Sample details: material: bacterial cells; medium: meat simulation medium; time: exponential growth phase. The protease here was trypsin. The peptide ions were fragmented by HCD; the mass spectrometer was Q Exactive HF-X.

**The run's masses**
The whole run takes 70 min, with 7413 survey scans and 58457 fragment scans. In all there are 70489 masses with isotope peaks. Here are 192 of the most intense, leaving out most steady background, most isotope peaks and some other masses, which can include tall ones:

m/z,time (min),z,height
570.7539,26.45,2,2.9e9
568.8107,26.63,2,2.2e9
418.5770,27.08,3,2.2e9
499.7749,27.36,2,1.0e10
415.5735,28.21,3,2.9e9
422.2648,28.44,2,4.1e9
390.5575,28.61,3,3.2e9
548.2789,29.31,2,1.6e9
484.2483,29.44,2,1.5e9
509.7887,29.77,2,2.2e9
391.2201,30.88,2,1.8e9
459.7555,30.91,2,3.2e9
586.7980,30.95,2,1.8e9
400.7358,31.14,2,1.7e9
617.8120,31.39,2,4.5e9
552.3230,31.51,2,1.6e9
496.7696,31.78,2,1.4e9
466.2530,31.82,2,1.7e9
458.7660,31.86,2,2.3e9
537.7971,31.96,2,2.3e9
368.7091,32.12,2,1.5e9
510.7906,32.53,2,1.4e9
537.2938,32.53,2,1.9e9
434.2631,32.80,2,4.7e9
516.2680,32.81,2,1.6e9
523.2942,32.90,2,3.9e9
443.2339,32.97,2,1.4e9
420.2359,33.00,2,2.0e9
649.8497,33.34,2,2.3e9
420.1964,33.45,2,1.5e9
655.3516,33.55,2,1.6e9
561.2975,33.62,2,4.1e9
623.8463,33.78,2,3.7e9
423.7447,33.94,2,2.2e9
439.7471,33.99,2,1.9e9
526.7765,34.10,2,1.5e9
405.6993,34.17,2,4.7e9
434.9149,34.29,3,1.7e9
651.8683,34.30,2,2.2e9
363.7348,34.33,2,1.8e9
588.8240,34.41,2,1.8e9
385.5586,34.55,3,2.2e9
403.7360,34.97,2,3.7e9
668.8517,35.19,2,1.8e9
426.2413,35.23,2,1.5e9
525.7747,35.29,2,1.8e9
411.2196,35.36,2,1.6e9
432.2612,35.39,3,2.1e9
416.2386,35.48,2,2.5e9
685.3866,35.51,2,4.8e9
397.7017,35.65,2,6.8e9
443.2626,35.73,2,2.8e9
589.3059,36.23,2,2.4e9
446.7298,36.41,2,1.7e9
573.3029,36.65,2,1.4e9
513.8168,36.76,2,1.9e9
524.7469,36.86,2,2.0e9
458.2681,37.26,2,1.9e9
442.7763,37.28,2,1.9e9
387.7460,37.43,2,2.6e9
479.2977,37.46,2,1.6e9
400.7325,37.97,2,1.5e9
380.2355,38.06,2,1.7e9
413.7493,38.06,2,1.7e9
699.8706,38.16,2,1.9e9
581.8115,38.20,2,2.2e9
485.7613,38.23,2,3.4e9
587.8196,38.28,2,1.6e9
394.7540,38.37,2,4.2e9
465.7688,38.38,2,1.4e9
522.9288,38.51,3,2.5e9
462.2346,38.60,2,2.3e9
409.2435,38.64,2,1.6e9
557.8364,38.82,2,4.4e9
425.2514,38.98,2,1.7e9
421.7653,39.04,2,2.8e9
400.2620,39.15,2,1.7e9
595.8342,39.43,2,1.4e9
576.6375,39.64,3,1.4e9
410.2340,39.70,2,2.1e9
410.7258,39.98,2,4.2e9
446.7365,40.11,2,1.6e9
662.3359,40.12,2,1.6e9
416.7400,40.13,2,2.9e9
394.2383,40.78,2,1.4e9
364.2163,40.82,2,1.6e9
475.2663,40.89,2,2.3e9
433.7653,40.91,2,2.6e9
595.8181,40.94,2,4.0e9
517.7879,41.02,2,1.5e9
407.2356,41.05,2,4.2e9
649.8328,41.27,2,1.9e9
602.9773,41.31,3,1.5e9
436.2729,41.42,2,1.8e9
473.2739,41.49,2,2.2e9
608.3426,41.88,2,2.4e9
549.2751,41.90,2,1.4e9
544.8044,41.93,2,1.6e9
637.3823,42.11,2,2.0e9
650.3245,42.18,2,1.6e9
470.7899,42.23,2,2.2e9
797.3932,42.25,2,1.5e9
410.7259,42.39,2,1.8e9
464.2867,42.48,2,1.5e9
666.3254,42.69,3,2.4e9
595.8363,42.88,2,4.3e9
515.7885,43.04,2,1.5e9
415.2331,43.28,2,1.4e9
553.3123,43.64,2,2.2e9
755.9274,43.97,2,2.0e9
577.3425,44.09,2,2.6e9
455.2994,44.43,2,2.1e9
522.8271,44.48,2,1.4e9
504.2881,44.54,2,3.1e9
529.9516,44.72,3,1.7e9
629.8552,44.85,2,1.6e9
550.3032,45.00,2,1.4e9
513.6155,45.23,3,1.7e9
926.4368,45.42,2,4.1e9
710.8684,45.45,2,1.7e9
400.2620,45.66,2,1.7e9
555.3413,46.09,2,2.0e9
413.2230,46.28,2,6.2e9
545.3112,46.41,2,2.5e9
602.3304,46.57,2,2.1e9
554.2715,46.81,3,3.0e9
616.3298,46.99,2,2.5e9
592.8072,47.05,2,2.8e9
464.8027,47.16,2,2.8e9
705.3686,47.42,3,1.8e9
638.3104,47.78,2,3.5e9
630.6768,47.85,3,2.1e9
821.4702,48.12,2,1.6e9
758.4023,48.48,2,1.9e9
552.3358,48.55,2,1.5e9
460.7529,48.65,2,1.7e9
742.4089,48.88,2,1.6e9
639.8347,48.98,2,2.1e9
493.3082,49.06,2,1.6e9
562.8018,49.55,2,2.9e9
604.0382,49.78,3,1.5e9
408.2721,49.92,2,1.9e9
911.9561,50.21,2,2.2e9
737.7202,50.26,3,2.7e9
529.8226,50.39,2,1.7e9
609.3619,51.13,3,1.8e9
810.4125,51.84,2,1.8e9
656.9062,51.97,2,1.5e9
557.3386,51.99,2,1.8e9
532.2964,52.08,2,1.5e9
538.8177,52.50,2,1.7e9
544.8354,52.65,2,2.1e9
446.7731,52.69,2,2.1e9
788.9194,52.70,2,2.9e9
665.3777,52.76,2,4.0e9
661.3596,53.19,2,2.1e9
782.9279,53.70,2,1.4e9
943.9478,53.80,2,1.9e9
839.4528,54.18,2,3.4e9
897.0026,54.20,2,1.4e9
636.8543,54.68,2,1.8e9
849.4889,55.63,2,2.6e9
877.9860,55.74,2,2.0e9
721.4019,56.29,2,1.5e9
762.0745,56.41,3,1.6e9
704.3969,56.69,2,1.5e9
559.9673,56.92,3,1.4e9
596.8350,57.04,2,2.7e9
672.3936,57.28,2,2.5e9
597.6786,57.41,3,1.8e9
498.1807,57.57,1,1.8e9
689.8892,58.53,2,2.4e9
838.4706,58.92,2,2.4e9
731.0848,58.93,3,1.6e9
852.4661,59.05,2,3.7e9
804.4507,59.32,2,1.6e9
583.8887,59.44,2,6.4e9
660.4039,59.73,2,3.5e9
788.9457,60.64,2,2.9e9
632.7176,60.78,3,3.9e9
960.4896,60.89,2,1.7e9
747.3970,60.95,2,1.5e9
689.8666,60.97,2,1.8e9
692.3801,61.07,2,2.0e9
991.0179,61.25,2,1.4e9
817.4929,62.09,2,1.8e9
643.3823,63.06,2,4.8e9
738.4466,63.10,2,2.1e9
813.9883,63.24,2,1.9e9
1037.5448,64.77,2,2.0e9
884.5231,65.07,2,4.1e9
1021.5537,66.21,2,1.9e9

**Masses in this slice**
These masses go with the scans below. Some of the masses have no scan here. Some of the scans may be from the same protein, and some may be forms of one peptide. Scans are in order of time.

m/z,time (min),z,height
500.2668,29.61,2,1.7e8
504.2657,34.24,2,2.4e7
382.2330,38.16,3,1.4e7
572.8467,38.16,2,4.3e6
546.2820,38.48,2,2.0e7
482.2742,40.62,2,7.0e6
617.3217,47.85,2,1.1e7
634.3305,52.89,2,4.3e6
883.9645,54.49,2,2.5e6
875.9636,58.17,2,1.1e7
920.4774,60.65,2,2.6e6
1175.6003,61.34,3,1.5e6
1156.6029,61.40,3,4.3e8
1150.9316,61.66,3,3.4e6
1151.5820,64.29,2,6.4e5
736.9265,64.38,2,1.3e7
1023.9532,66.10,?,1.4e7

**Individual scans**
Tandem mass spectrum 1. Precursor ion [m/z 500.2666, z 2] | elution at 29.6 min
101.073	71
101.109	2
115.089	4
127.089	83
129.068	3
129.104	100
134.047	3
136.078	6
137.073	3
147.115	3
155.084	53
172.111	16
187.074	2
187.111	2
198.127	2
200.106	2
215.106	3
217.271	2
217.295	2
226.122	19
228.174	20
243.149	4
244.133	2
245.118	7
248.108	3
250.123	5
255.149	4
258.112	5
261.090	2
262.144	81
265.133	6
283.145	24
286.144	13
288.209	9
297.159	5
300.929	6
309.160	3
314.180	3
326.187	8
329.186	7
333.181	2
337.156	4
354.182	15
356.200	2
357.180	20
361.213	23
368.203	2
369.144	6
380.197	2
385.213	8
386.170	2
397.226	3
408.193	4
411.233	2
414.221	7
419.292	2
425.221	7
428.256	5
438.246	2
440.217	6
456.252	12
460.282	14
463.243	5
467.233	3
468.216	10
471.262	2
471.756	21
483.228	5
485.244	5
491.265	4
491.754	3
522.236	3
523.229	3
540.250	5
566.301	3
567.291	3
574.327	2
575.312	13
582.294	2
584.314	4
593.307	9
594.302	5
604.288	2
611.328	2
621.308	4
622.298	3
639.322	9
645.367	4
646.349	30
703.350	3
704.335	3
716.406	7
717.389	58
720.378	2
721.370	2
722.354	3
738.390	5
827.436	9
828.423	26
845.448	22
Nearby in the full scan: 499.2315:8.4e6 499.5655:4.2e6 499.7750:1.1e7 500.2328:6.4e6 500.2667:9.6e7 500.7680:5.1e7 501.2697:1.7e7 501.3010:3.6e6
Top hit: no reliable match

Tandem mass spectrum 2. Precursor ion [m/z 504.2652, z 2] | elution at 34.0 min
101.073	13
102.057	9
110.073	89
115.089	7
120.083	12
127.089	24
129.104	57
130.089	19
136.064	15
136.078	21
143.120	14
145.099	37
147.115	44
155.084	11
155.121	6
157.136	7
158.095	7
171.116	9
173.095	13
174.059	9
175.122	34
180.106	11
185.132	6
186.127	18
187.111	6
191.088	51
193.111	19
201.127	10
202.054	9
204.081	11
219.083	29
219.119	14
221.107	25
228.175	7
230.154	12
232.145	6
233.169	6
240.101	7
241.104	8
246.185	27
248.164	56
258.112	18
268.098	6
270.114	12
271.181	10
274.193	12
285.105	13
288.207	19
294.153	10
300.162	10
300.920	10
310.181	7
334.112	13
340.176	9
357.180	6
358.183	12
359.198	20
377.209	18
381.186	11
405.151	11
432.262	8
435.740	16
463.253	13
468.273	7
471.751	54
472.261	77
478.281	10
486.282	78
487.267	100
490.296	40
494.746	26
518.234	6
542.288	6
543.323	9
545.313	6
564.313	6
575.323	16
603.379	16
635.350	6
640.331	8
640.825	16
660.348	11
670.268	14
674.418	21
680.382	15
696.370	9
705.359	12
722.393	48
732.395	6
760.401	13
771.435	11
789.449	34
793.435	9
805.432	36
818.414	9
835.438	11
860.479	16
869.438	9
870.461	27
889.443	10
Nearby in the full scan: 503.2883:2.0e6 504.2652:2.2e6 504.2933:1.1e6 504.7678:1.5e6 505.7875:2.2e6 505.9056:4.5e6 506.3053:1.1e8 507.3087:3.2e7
Top hit: M[Oxidation]ADAIIETK (secure, 99%)
Source protein: Small ribosomal subunit protein uS2 (rpsB, A0A1D2K665)
Peak labels:
* 102.057 = Imm-E
* 129.104 = y1-H2O+
* 130.089 = y1-NH3+
* 147.115 = y1+
* 155.084 = b2-CH4SO+
* 191.088 = a2+
* 219.083 = b2+
* 230.154 = y2-H2O+
* 248.164 = y2+
* 258.112 = ADA internal
* 270.114 = b3-CH4SO+
* 300.162 = DAI internal
* 334.112 = b3+
* 359.198 = y3-H2O+
* 377.209 = y3+
* 405.151 = b4+
* 490.296 = y4+
* 518.234 = b5+
* 603.379 = y5+
* 674.418 = y6+
* 696.370 = b7-CH4SO+
* 771.435 = y7-H2O+
* 789.449 = y7+
* 860.479 = y8+

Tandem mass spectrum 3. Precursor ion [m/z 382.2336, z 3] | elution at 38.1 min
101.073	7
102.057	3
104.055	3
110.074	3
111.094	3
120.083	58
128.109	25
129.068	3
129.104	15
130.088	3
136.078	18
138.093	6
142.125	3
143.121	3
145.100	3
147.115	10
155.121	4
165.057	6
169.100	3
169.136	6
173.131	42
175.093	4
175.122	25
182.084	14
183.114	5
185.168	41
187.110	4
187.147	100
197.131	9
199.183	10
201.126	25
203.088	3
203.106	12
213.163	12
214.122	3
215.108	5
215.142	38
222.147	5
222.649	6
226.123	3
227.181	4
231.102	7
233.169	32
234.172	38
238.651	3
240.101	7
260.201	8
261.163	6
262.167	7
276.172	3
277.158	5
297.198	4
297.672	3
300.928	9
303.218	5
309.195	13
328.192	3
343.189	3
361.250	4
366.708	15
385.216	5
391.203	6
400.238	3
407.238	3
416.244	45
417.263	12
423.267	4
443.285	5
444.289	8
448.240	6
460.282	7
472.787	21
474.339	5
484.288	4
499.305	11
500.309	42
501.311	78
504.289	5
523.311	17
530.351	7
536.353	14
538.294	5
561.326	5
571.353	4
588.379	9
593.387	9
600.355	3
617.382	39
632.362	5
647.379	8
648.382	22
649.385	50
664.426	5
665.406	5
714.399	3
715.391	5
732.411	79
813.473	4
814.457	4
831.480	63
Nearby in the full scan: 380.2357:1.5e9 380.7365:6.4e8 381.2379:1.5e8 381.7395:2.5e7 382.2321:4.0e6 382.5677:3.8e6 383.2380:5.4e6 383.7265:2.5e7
Top hit: VTIVDSLNKR (secure, 99%)
Source protein: Ribosomal RNA small subunit methyltransferase G (rsmG, A0A1D2KFJ5)
Peak labels:
* 173.131 = a2+
* 175.122 = y1+
* 183.114 = b2-H2O+
* 201.126 = b2+
* 303.218 = y2+
* 309.195 = y5++
* 328.192 = IVD internal
* 366.708 = y6++
* 400.238 = y3-NH3+
* 407.238 = y7-H2O++
* 416.244 = y7++
* 417.263 = y3+
* 472.787 = y8++
* 523.311 = y9++
* 530.351 = y4+
* 600.355 = y5-NH3+
* 617.382 = y5+
* 714.399 = y6-H2O+
* 715.391 = y6-NH3+
* 732.411 = y6+
* 813.473 = y7-H2O+
* 814.457 = y7-NH3+
* 831.480 = y7+

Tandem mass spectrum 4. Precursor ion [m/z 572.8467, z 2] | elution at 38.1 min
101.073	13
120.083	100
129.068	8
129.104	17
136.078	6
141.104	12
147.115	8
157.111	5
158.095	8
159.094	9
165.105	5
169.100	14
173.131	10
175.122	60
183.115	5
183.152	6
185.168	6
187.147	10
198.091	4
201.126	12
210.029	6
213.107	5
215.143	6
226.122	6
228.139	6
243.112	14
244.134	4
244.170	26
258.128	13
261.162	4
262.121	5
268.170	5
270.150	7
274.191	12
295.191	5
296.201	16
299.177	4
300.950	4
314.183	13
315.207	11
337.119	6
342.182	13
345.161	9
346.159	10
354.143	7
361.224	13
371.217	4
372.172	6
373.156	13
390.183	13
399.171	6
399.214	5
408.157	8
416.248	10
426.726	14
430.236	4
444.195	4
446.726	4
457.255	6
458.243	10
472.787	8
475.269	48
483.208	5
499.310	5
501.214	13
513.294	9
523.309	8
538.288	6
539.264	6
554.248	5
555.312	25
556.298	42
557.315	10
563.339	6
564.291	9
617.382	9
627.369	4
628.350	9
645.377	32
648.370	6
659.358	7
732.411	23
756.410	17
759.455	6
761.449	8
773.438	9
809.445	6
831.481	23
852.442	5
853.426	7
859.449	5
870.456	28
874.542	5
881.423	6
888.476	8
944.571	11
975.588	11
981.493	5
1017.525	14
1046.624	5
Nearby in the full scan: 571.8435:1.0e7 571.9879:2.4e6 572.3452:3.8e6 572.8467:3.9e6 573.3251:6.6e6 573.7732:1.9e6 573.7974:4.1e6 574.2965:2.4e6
The same neutral mass as scan 3, in a different charge state and at about the same time. Shared peaks include scan 3's b2+, y1+, y5+, y6+, y7+, y7++, y8++ and y9++.
Top hit: VTIVDSLNKR (secure, 99%)
Source protein: Ribosomal RNA small subunit methyltransferase G (rsmG, A0A1D2KFJ5)
Peak labels:
* 157.111 = y1-H2O+
* 158.095 = y1-NH3+
* 173.131 = a2+
* 175.122 = y1+
* 183.115 = b2-H2O+
* 201.126 = b2+
* 296.201 = b3-H2O+
* 416.248 = y7++
* 472.787 = y8++
* 523.309 = y9++
* 617.382 = y5+
* 732.411 = y6+
* 831.481 = y7+
* 944.571 = y8+

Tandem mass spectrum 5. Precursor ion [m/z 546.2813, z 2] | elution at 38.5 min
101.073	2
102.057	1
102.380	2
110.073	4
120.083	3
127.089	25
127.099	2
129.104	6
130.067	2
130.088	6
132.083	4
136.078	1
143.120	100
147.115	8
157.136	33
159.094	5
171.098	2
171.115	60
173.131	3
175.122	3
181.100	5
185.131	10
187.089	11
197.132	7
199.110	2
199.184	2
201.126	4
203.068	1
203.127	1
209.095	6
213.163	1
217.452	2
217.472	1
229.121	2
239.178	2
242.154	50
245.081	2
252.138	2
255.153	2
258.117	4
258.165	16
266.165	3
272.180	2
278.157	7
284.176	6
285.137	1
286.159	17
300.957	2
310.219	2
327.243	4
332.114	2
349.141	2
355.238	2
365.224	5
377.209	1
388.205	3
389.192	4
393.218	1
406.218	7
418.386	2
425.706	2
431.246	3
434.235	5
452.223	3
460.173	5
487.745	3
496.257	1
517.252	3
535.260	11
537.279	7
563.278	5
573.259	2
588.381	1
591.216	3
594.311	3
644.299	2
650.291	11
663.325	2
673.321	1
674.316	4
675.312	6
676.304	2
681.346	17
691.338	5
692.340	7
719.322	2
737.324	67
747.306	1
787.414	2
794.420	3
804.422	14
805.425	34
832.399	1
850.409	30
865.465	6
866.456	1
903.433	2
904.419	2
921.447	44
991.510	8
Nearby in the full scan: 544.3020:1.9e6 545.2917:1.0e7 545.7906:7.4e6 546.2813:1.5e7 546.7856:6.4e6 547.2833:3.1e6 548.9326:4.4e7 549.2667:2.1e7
Top hit: GIALSDEQMK (secure, 99%)
Source protein: Ribosomal RNA small subunit methyltransferase G (rsmG, A0A1D2KFJ5)
Peak labels:
* 101.073 = Imm-Q
* 102.057 = Imm-E
* 129.104 = y1-H2O+
* 130.088 = y1-NH3+
* 143.120 = a2+
* 147.115 = y1+
* 157.136 = IA-CO internal
* 171.115 = b2+
* 173.131 = LS-CO internal
* 185.131 = IA internal
* 201.126 = LS internal
* 203.068 = SD internal
* 242.154 = b3+
* 245.081 = DE internal
* 278.157 = y2+
* 327.243 = a4+
* 332.114 = SDE internal
* 355.238 = b4+
* 388.205 = y3-H2O+
* 389.192 = y3-NH3+
* 406.218 = y3+
* 425.706 = y7++
* 452.223 = y8-H2O++
* 460.173 = SDEQ internal
* 517.252 = y4-H2O+
* 535.260 = y4+
* 537.279 = prec-H2O++
* 650.291 = y5+
* 737.324 = y6+
* 832.399 = y7-H2O+
* 850.409 = y7+
* 903.433 = y8-H2O+
* 904.419 = y8-NH3+
* 921.447 = y8+
Probable co-eluting peptide: VWLQEGTEK, charge 2, m/z 545.29; its peaks: b2+ 286.159, y3+ 377.209, y5+ 563.278, y6+ 691.338, y7+ 804.422

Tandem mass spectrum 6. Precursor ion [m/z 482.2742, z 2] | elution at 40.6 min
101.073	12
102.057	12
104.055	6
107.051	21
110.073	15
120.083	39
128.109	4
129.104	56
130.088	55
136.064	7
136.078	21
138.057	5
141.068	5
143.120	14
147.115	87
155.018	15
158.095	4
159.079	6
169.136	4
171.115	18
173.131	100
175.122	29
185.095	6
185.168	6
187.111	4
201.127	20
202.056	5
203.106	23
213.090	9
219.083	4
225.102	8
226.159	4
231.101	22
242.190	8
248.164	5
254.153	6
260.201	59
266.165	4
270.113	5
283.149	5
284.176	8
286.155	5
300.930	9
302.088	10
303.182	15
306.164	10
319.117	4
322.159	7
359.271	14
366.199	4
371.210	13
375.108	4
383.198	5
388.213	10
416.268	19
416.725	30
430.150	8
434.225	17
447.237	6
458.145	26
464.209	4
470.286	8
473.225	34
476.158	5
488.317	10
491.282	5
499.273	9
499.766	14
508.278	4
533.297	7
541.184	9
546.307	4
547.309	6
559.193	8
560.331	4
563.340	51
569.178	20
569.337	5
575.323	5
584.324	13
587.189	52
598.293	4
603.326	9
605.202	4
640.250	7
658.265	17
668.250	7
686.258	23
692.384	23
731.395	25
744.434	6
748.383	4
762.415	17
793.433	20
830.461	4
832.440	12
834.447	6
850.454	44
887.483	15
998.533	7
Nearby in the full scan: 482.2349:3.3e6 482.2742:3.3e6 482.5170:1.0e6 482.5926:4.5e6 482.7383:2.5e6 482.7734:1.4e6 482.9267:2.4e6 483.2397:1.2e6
Top hit: LGTEFIQR (secure, 99%)
Source protein: Dithiol-disulfide isomerase (BTBSAS_90032, A0A2X0R2K8)
Peak labels:
* 101.073 = Imm-Q
* 102.057 = Imm-E
* 120.083 = Imm-F
* 143.120 = a2+
* 158.095 = y1-NH3+
* 171.115 = b2+
* 175.122 = y1+
* 254.153 = b3-H2O+
* 286.155 = y2-NH3+
* 303.182 = y2+
* 383.198 = b4-H2O+
* 388.213 = y6-H2O++
* 416.268 = y3+
* 416.725 = y7-H2O++
* 546.307 = y4-NH3+
* 563.340 = y4+
* 692.384 = y5+
* 793.433 = y6+
* 832.440 = y7-H2O+
* 850.454 = y7+
Probable co-eluting peptide: SLTEQGVFNVSHK, charge 3, m/z 482.59; its peaks: y1+ 147.115, b2+ 201.127, y2+ 284.176, y3+ 371.210, y5+ 584.324, y6+ 731.395, y7+ 830.461, y8+ 887.483

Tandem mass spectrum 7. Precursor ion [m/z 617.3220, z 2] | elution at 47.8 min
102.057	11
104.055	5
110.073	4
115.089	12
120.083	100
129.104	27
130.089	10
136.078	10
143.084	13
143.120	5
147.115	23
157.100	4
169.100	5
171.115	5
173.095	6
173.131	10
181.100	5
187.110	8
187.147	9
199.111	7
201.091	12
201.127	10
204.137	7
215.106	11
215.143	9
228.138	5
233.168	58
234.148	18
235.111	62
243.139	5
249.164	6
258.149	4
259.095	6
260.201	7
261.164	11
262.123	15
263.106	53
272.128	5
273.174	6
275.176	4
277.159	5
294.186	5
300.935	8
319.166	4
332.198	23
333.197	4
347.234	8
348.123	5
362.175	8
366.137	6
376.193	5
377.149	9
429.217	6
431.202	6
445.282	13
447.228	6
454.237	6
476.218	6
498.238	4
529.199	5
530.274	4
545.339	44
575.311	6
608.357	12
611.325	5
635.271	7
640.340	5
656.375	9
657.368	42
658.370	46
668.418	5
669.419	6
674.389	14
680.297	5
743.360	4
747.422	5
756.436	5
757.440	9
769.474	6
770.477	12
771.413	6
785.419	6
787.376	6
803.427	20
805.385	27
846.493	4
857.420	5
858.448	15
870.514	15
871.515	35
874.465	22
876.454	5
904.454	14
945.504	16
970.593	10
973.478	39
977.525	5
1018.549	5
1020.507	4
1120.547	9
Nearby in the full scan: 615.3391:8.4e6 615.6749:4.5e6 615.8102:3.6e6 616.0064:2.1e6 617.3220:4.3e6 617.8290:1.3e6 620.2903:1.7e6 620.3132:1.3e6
Top hit: LFDSYYIGQK (secure, 99%)
Source protein: Dithiol-disulfide isomerase (BTBSAS_90032, A0A2X0R2K8)
Peak labels:
* 120.083 = Imm-F
* 129.104 = y1-H2O+
* 130.089 = y1-NH3+
* 136.078 = Imm-Y
* 147.115 = y1+
* 233.168 = a2+
* 258.149 = y2-NH3+
* 261.164 = b2+
* 275.176 = y2+
* 332.198 = y3+
* 348.123 = DSY-H2O internal
* 366.137 = DSY internal
* 376.193 = b3+
* 445.282 = y4+
* 529.199 = DSYY internal
* 771.413 = y6+
* 858.448 = y7+
* 973.478 = y8+
* 1120.547 = y9+
Probable co-eluting peptide: VDFNVPLQDGK, charge 2, m/z 616.33; its peaks: y2+ 204.137, b2+ 215.106, y3+ 319.166, b3+ 362.175, y4+ 447.228, b4+ 476.218, y6+ 657.368, y7+ 756.436

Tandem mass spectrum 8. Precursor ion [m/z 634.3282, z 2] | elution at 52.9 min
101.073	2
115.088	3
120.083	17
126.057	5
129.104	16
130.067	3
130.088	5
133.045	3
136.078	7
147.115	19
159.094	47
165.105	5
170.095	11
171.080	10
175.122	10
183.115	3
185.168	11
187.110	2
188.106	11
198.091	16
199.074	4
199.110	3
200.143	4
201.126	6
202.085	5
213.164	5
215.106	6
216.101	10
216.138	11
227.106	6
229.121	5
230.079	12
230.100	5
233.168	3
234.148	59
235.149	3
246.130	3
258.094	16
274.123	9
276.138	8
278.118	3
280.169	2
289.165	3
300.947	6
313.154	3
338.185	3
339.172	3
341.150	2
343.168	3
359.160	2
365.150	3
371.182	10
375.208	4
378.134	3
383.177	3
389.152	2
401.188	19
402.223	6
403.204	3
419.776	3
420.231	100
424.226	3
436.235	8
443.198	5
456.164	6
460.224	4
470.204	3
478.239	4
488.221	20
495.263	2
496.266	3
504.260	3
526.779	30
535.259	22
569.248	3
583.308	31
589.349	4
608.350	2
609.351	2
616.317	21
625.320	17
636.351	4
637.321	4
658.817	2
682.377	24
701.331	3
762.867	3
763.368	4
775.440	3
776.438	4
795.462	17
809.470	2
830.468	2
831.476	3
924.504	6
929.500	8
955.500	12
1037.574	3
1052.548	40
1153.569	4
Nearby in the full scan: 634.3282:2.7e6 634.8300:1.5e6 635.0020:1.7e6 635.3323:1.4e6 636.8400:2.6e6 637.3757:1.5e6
Top hit: QSPC[Carbamidomethyl]LVFFNR (secure, 99%)
Source protein: Dithiol-disulfide isomerase (BTBSAS_90032, A0A2X0R2K8)
Peak labels:
* 101.073 = a1+
* 120.083 = Imm-F
* 133.045 = Imm-C(cam)
* 175.122 = y1+
* 188.106 = a2+
* 198.091 = b2-H2O+
* 199.074 = b2-NH3+
* 216.101 = b2+
* 289.165 = y2+
* 313.154 = b3+
* 371.182 = PC[Carbamidomethyl]L internal
* 436.235 = y3+
* 456.164 = b4-NH3+
* 526.779 = y8++
* 569.248 = b5-NH3+
* 583.308 = y4+
* 625.320 = prec-H2O++
* 682.377 = y5+
* 795.462 = y6+
* 955.500 = y7+
* 1052.548 = y8+
Probable co-eluting peptide: NDIDSLLANYK, charge 2, m/z 633.33; its peaks: y1+ 147.115, b2+ 230.079, b3+ 343.168, y3+ 424.226, y4+ 495.263, y5+ 608.350

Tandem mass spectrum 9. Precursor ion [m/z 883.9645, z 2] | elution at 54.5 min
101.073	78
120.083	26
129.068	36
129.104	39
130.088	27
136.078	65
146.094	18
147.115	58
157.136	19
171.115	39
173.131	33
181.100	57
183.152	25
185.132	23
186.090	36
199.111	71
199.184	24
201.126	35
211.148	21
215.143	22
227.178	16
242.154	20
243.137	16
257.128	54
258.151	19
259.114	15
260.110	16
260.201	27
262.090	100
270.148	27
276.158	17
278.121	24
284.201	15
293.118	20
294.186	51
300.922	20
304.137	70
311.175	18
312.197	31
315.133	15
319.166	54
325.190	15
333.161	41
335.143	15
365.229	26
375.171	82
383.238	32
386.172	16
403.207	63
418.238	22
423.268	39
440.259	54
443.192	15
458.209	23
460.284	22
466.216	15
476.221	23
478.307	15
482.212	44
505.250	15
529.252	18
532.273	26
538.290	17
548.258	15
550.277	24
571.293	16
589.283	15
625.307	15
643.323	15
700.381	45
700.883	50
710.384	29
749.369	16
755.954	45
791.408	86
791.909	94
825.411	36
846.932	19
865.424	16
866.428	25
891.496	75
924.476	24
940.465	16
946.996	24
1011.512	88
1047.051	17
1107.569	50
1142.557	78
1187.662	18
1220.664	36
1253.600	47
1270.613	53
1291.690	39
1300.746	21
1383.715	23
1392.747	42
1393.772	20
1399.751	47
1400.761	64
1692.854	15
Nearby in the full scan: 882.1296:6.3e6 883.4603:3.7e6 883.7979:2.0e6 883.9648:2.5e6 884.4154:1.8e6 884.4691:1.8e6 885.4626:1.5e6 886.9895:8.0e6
Top hit: M[Oxidation]NLTAITDPEEIYLK (secure, 99%)
Source protein: Ribosomal RNA small subunit methyltransferase G (rsmG, A0A1D2KFJ5)
Peak labels:
* 129.104 = y1-H2O+
* 130.088 = y1-NH3+
* 136.078 = Imm-Y
* 147.115 = y1+
* 260.201 = y2+
* 262.090 = b2+
* 311.175 = b3-CH4SO+
* 375.171 = b3+
* 423.268 = y3+
* 458.209 = b4-H2O+
* 476.221 = b4+
* 529.252 = b5-H2O+
* 643.323 = b6-NH3+
* 891.496 = y7+
* 1107.569 = y9+
* 1220.664 = y10+
* 1291.690 = y11+
* 1392.747 = y12+
Probable co-eluting peptide: AGQEGISISIYEPEDEEKLVALEK, charge 3, m/z 883.13; its peaks: b2+ 129.068, b3+ 257.128, y2+ 276.158, b4+ 386.172, b5+ 443.192, y4+ 460.284, y12+ 1399.751

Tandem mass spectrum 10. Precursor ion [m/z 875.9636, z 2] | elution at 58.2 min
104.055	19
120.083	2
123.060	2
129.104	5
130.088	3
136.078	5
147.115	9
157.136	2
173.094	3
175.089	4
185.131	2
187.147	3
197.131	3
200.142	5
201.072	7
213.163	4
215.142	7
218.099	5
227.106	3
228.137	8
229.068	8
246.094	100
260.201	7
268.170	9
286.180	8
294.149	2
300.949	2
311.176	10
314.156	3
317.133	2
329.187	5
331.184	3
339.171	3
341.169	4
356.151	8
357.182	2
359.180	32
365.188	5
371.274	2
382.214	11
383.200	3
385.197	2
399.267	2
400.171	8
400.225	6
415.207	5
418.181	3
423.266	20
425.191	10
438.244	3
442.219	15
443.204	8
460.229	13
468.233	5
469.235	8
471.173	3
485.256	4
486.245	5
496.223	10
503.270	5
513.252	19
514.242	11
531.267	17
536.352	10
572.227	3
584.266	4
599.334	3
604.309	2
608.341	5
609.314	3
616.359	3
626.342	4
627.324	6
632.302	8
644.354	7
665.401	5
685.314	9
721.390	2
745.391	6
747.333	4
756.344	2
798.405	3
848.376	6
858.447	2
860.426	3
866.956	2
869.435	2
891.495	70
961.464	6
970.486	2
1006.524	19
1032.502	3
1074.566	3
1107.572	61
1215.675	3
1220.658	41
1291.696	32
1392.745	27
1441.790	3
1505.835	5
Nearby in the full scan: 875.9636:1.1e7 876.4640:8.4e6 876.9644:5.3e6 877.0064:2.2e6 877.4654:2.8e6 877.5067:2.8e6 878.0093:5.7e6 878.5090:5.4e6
Relative to scan 9, the neutral mass is about 16.00 Da lighter. Recurring here: that scan's y1+, y2+, y3+, y7+, y9+, y10+, y11+ and y12+. Moved by the same mass: scan 9's b2+ to 246.094, b4+ to 460.229.
Top hit: MNLTAITDPEEIYLK (secure, 99%)
Source protein: Ribosomal RNA small subunit methyltransferase G (rsmG, A0A1D2KFJ5)
Peak labels:
* 104.055 = Imm-M
* 129.104 = y1-H2O+
* 130.088 = y1-NH3+
* 136.078 = Imm-Y
* 147.115 = y1+
* 157.136 = AI-CO internal
* 173.094 = TA internal
* 185.131 = AI internal
* 187.147 = LT-CO internal
* 197.131 = LT-H2O internal
* 200.142 = NL-CO internal
* 215.142 = LT internal
* 218.099 = a2+
* 227.106 = PE internal
* 228.137 = NL internal
* 229.068 = b2-NH3+
* 246.094 = b2+
* 260.201 = y2+
* 268.170 = LTA-H2O internal
* 286.180 = LTA internal
* 311.176 = NLT-H2O internal
* 329.187 = NLT internal
* 331.184 = a3+
* 341.169 = b3-H2O+
* 356.151 = PEE internal
* 359.180 = b3+
* 399.267 = LTAI internal
* 400.225 = NLTA internal
* 423.266 = y3+
* 442.219 = b4-H2O+
* 443.204 = b4-NH3+
* 460.229 = b4+
* 469.235 = PEEI internal
* 503.270 = a5+
* 513.252 = b5-H2O+
* 514.242 = b5-NH3+
* 531.267 = b5+
* 536.352 = y4+
* 616.359 = a6+
* 626.342 = b6-H2O+
* 627.324 = b6-NH3+
* 632.302 = PEEIY internal
* 644.354 = b6+
* 665.401 = y5+
* 745.391 = PEEIYL internal
* 860.426 = b8+
* 866.956 = prec-H2O++
* 891.495 = y7+
* 1006.524 = y8+
* 1107.572 = y9+
* 1220.658 = y10+
* 1291.696 = y11+
* 1392.745 = y12+
* 1505.835 = y13+

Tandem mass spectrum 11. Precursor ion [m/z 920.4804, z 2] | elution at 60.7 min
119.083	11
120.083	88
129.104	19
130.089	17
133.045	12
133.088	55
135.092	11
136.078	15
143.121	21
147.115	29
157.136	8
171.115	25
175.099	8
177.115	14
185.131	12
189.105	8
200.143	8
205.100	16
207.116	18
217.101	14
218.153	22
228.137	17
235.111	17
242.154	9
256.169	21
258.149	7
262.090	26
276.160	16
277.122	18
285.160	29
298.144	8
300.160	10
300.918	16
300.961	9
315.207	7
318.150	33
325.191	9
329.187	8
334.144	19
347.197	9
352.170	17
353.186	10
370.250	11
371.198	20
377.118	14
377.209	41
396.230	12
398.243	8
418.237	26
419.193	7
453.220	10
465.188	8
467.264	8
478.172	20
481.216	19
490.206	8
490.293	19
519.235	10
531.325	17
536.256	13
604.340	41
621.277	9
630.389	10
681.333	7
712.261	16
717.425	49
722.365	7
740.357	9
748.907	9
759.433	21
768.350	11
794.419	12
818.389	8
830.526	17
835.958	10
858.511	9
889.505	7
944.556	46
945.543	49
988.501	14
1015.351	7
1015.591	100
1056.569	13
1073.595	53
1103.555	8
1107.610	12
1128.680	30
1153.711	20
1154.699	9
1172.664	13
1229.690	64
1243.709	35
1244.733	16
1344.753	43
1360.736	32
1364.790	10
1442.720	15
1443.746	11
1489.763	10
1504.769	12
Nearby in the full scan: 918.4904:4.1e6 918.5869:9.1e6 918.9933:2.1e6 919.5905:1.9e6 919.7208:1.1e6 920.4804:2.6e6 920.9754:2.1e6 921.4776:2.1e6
Top hit: FSTC[Carbamidomethyl]TDIANILNLTEK (secure, 99%)
Source protein: Dithiol-disulfide isomerase (BTBSAS_90032, A0A2X0R2K8)
Peak labels:
* 120.083 = Imm-F
* 129.104 = y1-H2O+
* 130.089 = y1-NH3+
* 133.045 = Imm-C(cam)
* 147.115 = y1+
* 207.116 = a2+
* 217.101 = b2-H2O+
* 235.111 = b2+
* 258.149 = y2-H2O+
* 276.160 = y2+
* 300.160 = DIA internal
* 318.150 = b3-H2O+
* 329.187 = NLT internal
* 377.118 = C[Carbamidomethyl]TD internal
* 377.209 = y3+
* 490.206 = C[Carbamidomethyl]TDI internal
* 490.293 = y4+
* 604.340 = y5+
* 717.425 = y6+
* 794.419 = y14-H2O++
* 944.556 = y8+
* 1015.591 = y9+
* 1128.680 = y10+
* 1243.709 = y11+
* 1344.753 = y12+
Probable co-eluting peptide: FGFEMGVQSVEVIAEAK, charge 2, m/z 920.97; its peaks: b2+ 205.100, y2+ 218.153, y3+ 347.197, b3+ 352.170, y4+ 418.237, b4+ 481.216, y5+ 531.325, y6+ 630.389, y7+ 759.433, b7+ 768.350, y8+ 858.511, y9+ 945.543, y10+ 1073.595, y11+ 1172.664, y12+ 1229.690, y13+ 1360.736

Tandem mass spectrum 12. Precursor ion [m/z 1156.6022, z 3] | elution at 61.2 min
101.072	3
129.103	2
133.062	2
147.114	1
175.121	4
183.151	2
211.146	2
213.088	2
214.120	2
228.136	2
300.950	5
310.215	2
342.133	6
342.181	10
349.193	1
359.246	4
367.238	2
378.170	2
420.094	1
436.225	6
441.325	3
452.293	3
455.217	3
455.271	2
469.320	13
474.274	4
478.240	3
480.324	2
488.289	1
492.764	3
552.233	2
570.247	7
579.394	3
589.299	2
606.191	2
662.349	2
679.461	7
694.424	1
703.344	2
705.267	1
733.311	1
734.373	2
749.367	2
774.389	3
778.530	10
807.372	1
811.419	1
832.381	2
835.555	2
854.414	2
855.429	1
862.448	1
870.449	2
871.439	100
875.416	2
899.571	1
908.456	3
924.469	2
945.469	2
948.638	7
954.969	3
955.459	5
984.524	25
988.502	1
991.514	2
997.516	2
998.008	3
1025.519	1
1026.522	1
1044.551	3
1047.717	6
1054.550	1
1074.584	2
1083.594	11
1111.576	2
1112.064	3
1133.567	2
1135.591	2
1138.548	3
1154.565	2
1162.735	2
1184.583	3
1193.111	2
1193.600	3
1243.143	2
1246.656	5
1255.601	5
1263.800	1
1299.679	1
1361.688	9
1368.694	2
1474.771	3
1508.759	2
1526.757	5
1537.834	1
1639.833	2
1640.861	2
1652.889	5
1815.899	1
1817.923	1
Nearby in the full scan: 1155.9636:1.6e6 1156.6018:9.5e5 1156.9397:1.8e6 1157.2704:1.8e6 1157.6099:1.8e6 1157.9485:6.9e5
Top hit: KLNIPIVGIVDTNC[Carbamidomethyl]DPDEIDYVIPANDDAIR (secure, 99%)
Source protein: Small ribosomal subunit protein uS2 (rpsB, A0A1D2K665)
Peak labels:
* 175.121 = y1+
* 183.151 = IP-CO internal
* 211.146 = IP internal
* 213.088 = DP internal
* 228.136 = LN internal
* 310.215 = PIV internal
* 342.133 = PDE internal
* 359.246 = y3+
* 367.238 = PIVG internal
* 378.170 = DYV internal
* 436.225 = y8++
* 441.325 = a4+
* 452.293 = b4-NH3+
* 455.217 = PDEI internal
* 469.320 = b4+
* 474.274 = y4+
* 480.324 = PIVGI internal
* 492.764 = y9++
* 570.247 = PDEID internal
* 579.394 = PIVGIV internal
* 589.299 = y5+
* 679.461 = b6+
* 703.344 = y6+
* 733.311 = PDEIDY internal
* 774.389 = y7+
* 778.530 = b7+
* 835.555 = b8+
* 854.414 = y8-NH3+
* 871.439 = y8+
* 908.456 = y16++
* 924.469 = b17-NH3++
* 948.638 = b9+
* 984.524 = y9+
* 988.502 = b18-H2O++
* 997.516 = b18++
* 1047.717 = b10+
* 1083.594 = y10+
* 1111.576 = b20++
* 1162.735 = b11+
* 1184.583 = b21-NH3++
* 1193.111 = b21++
* 1246.656 = y11+
* 1361.688 = y12+
* 1474.771 = y13+
* 1652.889 = b15+
* 1815.899 = y16+

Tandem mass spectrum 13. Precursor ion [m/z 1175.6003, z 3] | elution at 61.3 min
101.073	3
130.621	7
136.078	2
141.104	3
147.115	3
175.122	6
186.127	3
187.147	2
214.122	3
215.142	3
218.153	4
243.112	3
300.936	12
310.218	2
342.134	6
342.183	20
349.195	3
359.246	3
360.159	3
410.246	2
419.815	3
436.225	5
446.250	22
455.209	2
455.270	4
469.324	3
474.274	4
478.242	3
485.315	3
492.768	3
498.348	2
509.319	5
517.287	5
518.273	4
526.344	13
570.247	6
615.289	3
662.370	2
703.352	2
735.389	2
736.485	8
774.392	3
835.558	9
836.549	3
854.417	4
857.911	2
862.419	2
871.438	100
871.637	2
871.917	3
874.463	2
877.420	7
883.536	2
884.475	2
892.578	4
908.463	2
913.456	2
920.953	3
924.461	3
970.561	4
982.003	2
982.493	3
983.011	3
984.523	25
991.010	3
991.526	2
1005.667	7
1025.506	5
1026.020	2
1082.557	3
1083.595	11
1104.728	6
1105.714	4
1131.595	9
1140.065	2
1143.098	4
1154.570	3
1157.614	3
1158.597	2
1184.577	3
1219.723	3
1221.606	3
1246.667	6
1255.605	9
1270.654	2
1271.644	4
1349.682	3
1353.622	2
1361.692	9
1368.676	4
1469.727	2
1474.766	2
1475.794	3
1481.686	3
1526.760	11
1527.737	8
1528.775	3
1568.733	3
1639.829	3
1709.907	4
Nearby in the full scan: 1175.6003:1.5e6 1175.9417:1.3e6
Compared with scan 12, the neutral mass is about 56.99 Da heavier. The peaks in common include that scan's y8++, y9+, y9++, y10+, y11+, y12+, y13+ and y16++. Shifted by that mass, divided by the ion's charge: that scan's b10+ to 1104.728, b15+ to 1709.907, b18++ to 1026.020, b20++ to 1140.065, b21++ to 1221.606.
Top hit: [Carbamidomethyl]-KLNIPIVGIVDTNC[Carbamidomethyl]DPDEIDYVIPANDDAIR (favoured, 80%)
Source protein: Small ribosomal subunit protein uS2 (rpsB, A0A1D2K665), if the peptide is right
Peak labels:
* 136.078 = Imm-Y
* 141.104 = b2-H2O++
* 175.122 = y1+
* 186.127 = b1+
* 310.218 = PIV internal
* 342.134 = PDE internal
* 359.246 = y3+
* 436.225 = y8++
* 474.274 = y4+
* 492.768 = y9++
* 498.348 = a4+
* 509.319 = b4-NH3+
* 526.344 = b4+
* 570.247 = PDEID internal
* 703.352 = y6+
* 736.485 = b6+
* 774.392 = y7+
* 835.558 = b7+
* 854.417 = y8-NH3+
* 871.438 = y8+
* 892.578 = b8+
* 908.463 = y16++
* 984.523 = y9+
* 1005.667 = b9+
* 1026.020 = b18++
* 1082.557 = b19++
* 1083.595 = y10+
* 1104.728 = b10+
* 1140.065 = b20++
* 1221.606 = b21++
* 1246.667 = y11+
* 1361.692 = y12+
* 1474.766 = y13+
* 1709.907 = b15+

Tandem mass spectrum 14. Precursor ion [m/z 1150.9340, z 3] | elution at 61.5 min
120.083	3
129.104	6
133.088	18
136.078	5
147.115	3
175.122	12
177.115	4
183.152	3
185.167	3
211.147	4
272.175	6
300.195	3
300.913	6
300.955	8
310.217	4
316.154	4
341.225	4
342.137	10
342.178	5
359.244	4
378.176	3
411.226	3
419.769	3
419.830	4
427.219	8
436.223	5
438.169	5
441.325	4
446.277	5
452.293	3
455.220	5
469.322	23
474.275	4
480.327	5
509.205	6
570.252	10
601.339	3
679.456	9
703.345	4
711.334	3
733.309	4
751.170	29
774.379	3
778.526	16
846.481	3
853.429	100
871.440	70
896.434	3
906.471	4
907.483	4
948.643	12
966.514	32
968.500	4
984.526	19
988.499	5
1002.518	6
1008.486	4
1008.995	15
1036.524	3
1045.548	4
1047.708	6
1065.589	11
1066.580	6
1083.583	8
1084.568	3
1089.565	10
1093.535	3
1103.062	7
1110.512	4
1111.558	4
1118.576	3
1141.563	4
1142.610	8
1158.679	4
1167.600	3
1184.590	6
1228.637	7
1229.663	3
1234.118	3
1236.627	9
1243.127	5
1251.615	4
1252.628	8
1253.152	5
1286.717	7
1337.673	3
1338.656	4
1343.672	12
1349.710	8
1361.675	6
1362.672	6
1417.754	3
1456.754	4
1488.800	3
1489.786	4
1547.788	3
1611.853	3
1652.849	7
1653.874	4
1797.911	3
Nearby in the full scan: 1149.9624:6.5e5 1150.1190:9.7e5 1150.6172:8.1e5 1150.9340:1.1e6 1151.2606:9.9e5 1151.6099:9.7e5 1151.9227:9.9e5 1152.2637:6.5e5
Top hit: KLNIPIVGIVDTN[Ammonia-loss]C[Carbamidomethyl]DPDEIDYVIPANDDAIR (outside chance, 35%)
Source protein: Small ribosomal subunit protein uS2 (rpsB, A0A1D2K665), if the peptide is right
Peak labels:
* 136.078 = Imm-Y
* 175.122 = y1+
* 183.152 = IP-CO internal
* 211.147 = IP internal
* 310.217 = PIV internal
* 316.154 = VDT internal
* 341.225 = LNI internal
* 342.137 = PDE internal
* 359.244 = y3+
* 427.219 = y8-H2O++
* 436.223 = y8++
* 441.325 = a4+
* 452.293 = b4-NH3+
* 455.220 = PDEI internal
* 469.322 = b4+
* 474.275 = y4+
* 480.327 = PIVGI internal
* 570.252 = PDEID internal
* 679.456 = b6+
* 703.345 = y6+
* 733.309 = PDEIDY internal
* 774.379 = y7+
* 778.526 = b7+
* 853.429 = y8-H2O+
* 871.440 = y8+
* 948.643 = b9+
* 966.514 = y9-H2O+
* 984.526 = y9+
* 1036.524 = b19-H2O++
* 1045.548 = b19++
* 1047.708 = b10+
* 1065.589 = y10-H2O+
* 1066.580 = y10-NH3+
* 1083.583 = y10+
* 1103.062 = b20++
* 1184.590 = b21++
* 1228.637 = y11-H2O+
* 1234.118 = b22++
* 1343.672 = y12-H2O+
* 1361.675 = y12+
* 1362.672 = y12+ iso1
* 1456.754 = y13-H2O+
* 1652.849 = y30-H2O++
* 1797.911 = y16-H2O+

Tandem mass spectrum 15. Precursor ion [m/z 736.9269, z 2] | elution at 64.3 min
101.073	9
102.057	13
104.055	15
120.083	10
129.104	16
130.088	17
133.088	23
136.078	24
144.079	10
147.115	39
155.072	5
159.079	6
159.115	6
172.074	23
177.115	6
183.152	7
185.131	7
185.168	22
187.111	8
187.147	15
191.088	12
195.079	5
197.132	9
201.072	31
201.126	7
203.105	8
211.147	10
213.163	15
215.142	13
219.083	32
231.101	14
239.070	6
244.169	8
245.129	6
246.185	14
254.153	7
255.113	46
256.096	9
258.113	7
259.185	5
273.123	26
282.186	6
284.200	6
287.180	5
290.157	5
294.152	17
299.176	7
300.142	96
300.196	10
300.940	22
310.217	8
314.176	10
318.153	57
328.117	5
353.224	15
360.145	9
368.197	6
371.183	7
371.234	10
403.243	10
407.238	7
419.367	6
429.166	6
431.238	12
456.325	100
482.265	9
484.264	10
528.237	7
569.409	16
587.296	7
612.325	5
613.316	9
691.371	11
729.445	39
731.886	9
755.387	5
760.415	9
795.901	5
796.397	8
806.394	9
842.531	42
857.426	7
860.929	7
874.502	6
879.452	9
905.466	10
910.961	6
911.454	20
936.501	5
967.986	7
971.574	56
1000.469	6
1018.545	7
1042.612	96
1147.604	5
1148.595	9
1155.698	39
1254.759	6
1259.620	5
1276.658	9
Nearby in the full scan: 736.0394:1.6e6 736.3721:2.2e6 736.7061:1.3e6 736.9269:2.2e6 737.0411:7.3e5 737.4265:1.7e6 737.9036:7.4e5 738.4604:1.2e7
Top hit: MSVLAELC[Carbamidomethyl]LPLVK (secure, 99%)
Source protein: Ribosomal RNA small subunit methyltransferase G (rsmG, A0A1D2KFJ5)
Peak labels:
* 102.057 = Imm-E
* 104.055 = Imm-M
* 129.104 = y1-H2O+
* 130.088 = y1-NH3+
* 147.115 = y1+
* 159.115 = SV-CO internal
* 183.152 = LP-CO internal
* 185.131 = LA internal
* 185.168 = VL-CO internal
* 187.111 = SV internal
* 191.088 = a2+
* 201.072 = b2-H2O+
* 211.147 = LP internal
* 213.163 = VL internal
* 219.083 = b2+
* 246.185 = y2+
* 282.186 = SVL-H2O internal
* 284.200 = VLA internal
* 290.157 = a3+
* 300.142 = b3-H2O+
* 300.196 = SVL internal
* 310.217 = PLV internal
* 314.176 = LAE internal
* 318.153 = b3+
* 371.183 = C[Carbamidomethyl]LP internal
* 371.234 = SVLA internal
* 403.243 = a4+
* 431.238 = b4+
* 456.325 = y4+
* 484.264 = b5-H2O+
* 569.409 = y5+
* 613.316 = b6-H2O+
* 729.445 = y6+
* 842.531 = y7+
* 971.574 = y8+
* 1042.612 = y9+
* 1155.698 = y10+
* 1254.759 = y11+
Probable co-eluting peptide: NGTLTEESVQEIVDHFIM[Oxidation]K, charge 3, m/z 736.04; its peaks: b2+ 172.074, b3+ 273.123, y2+ 294.152, y3+ 407.238, y5+ 691.371, y6+ 806.394, y7+ 905.466, y9+ 1147.604

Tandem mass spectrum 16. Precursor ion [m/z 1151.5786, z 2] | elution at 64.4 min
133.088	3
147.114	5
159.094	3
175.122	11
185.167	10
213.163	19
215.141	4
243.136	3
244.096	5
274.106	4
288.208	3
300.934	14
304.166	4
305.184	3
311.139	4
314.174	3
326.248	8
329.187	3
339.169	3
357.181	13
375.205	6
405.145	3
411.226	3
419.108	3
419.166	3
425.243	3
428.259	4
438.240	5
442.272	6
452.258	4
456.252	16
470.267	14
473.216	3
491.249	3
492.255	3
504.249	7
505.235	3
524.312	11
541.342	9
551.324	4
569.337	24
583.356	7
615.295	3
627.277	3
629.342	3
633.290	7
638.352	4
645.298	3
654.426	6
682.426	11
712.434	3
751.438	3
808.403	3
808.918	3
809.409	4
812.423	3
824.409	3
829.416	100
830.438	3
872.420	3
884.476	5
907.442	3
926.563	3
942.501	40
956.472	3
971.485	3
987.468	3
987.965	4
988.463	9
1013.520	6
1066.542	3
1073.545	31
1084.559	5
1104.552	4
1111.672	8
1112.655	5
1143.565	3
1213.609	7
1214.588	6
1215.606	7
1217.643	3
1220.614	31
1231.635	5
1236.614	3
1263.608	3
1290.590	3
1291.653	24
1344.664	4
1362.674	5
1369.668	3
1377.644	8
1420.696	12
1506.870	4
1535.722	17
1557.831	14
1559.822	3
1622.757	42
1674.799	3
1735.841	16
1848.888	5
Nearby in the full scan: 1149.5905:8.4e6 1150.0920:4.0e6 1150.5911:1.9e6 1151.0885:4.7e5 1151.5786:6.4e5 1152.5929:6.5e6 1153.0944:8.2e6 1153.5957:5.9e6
Top hit: VLGGELLSDE[Dehydrated]AFM[Oxidation]LPVEEAER (uncertain, 45%); else VLGGELLSD[Dehydrated]EAFM[Oxidation]LPVEEAER (outside chance, 20%); else VLGGELLS[Dehydrated]DEAFM[Oxidation]LPVEEAER (outside chance, 15%)
Source protein: Ribosomal RNA small subunit methyltransferase G (rsmG, A0A1D2KFJ5)
Peak labels, taking the likeliest candidate:
* 175.122 = y1+
* 185.167 = a2+
* 213.163 = b2+
* 244.096 = GGE internal
* 304.166 = y2+
* 357.181 = LGGE internal
* 375.205 = y3+
* 428.259 = a5+
* 438.240 = b5-H2O+
* 456.252 = b5+
* 504.249 = y4+
* 541.342 = a6+
* 551.324 = b6-H2O+
* 569.337 = b6+
* 633.290 = y5+
* 654.426 = a7+
* 682.426 = b7+
* 751.438 = b8-H2O+
* 829.416 = y7+
* 884.476 = b9+
* 942.501 = y8+
* 1236.614 = y10+

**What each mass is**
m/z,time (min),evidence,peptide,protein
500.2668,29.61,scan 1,no label,-
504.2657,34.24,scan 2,M[Oxidation]ADAIIETK,rpsB
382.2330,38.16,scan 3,VTIVDSLNKR,rsmG
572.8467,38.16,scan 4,VTIVDSLNKR,rsmG
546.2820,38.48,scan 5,GIALSDEQMK,rsmG
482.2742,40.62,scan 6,LGTEFIQR,Dithiol-disulfide isomerase (A0A2X0R2K8)
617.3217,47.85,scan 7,LFDSYYIGQK,Dithiol-disulfide isomerase (A0A2X0R2K8)
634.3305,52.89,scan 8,QSPC[Carbamidomethyl]LVFFNR,Dithiol-disulfide isomerase (A0A2X0R2K8)
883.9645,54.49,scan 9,M[Oxidation]NLTAITDPEEIYLK,rsmG
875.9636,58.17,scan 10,MNLTAITDPEEIYLK,rsmG
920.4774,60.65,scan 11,FSTC[Carbamidomethyl]TDIANILNLTEK,Dithiol-disulfide isomerase (A0A2X0R2K8)
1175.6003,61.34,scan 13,[Carbamidomethyl]-KLNIPIVGIVDTNC[Carbamidomethyl]DPDEIDYVIPANDDAIR (uncertain),"rpsB, if the peptide is right"
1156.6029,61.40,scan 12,KLNIPIVGIVDTNC[Carbamidomethyl]DPDEIDYVIPANDDAIR,rpsB
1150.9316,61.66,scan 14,KLNIPIVGIVDTN[Ammonia-loss]C[Carbamidomethyl]DPDEIDYVIPANDDAIR (only a guess),"rpsB, if the peptide is right"
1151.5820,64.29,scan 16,VLGGELLSDE[Dehydrated]AFM[Oxidation]LPVEEAER (site uncertain),rsmG
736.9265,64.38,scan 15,MSVLAELC[Carbamidomethyl]LPLVK,rsmG
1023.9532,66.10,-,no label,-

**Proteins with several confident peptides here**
- Scans 2 and 12: 2 peptides of Small ribosomal subunit protein uS2 (rpsB, A0A1D2K665). These scans cover residues 178-208 and 217-225 of its 243 residues. Scans 13 and 14 may belong here too.
- Scans 3, 4, 5, 9, 10, 15 and 16: 5 peptides of Ribosomal RNA small subunit methyltransferase G (rsmG, A0A1D2KFJ5). These scans cover residues 14-23, 39-53, 96-105, 152-164 and 190-210 of its 238 residues.
- Scans 6, 7, 8 and 11: 4 peptides of Dithiol-disulfide isomerase (BTBSAS_90032, A0A2X0R2K8). These scans cover residues 87-104, 153-162 and 209-224 of its 260 residues.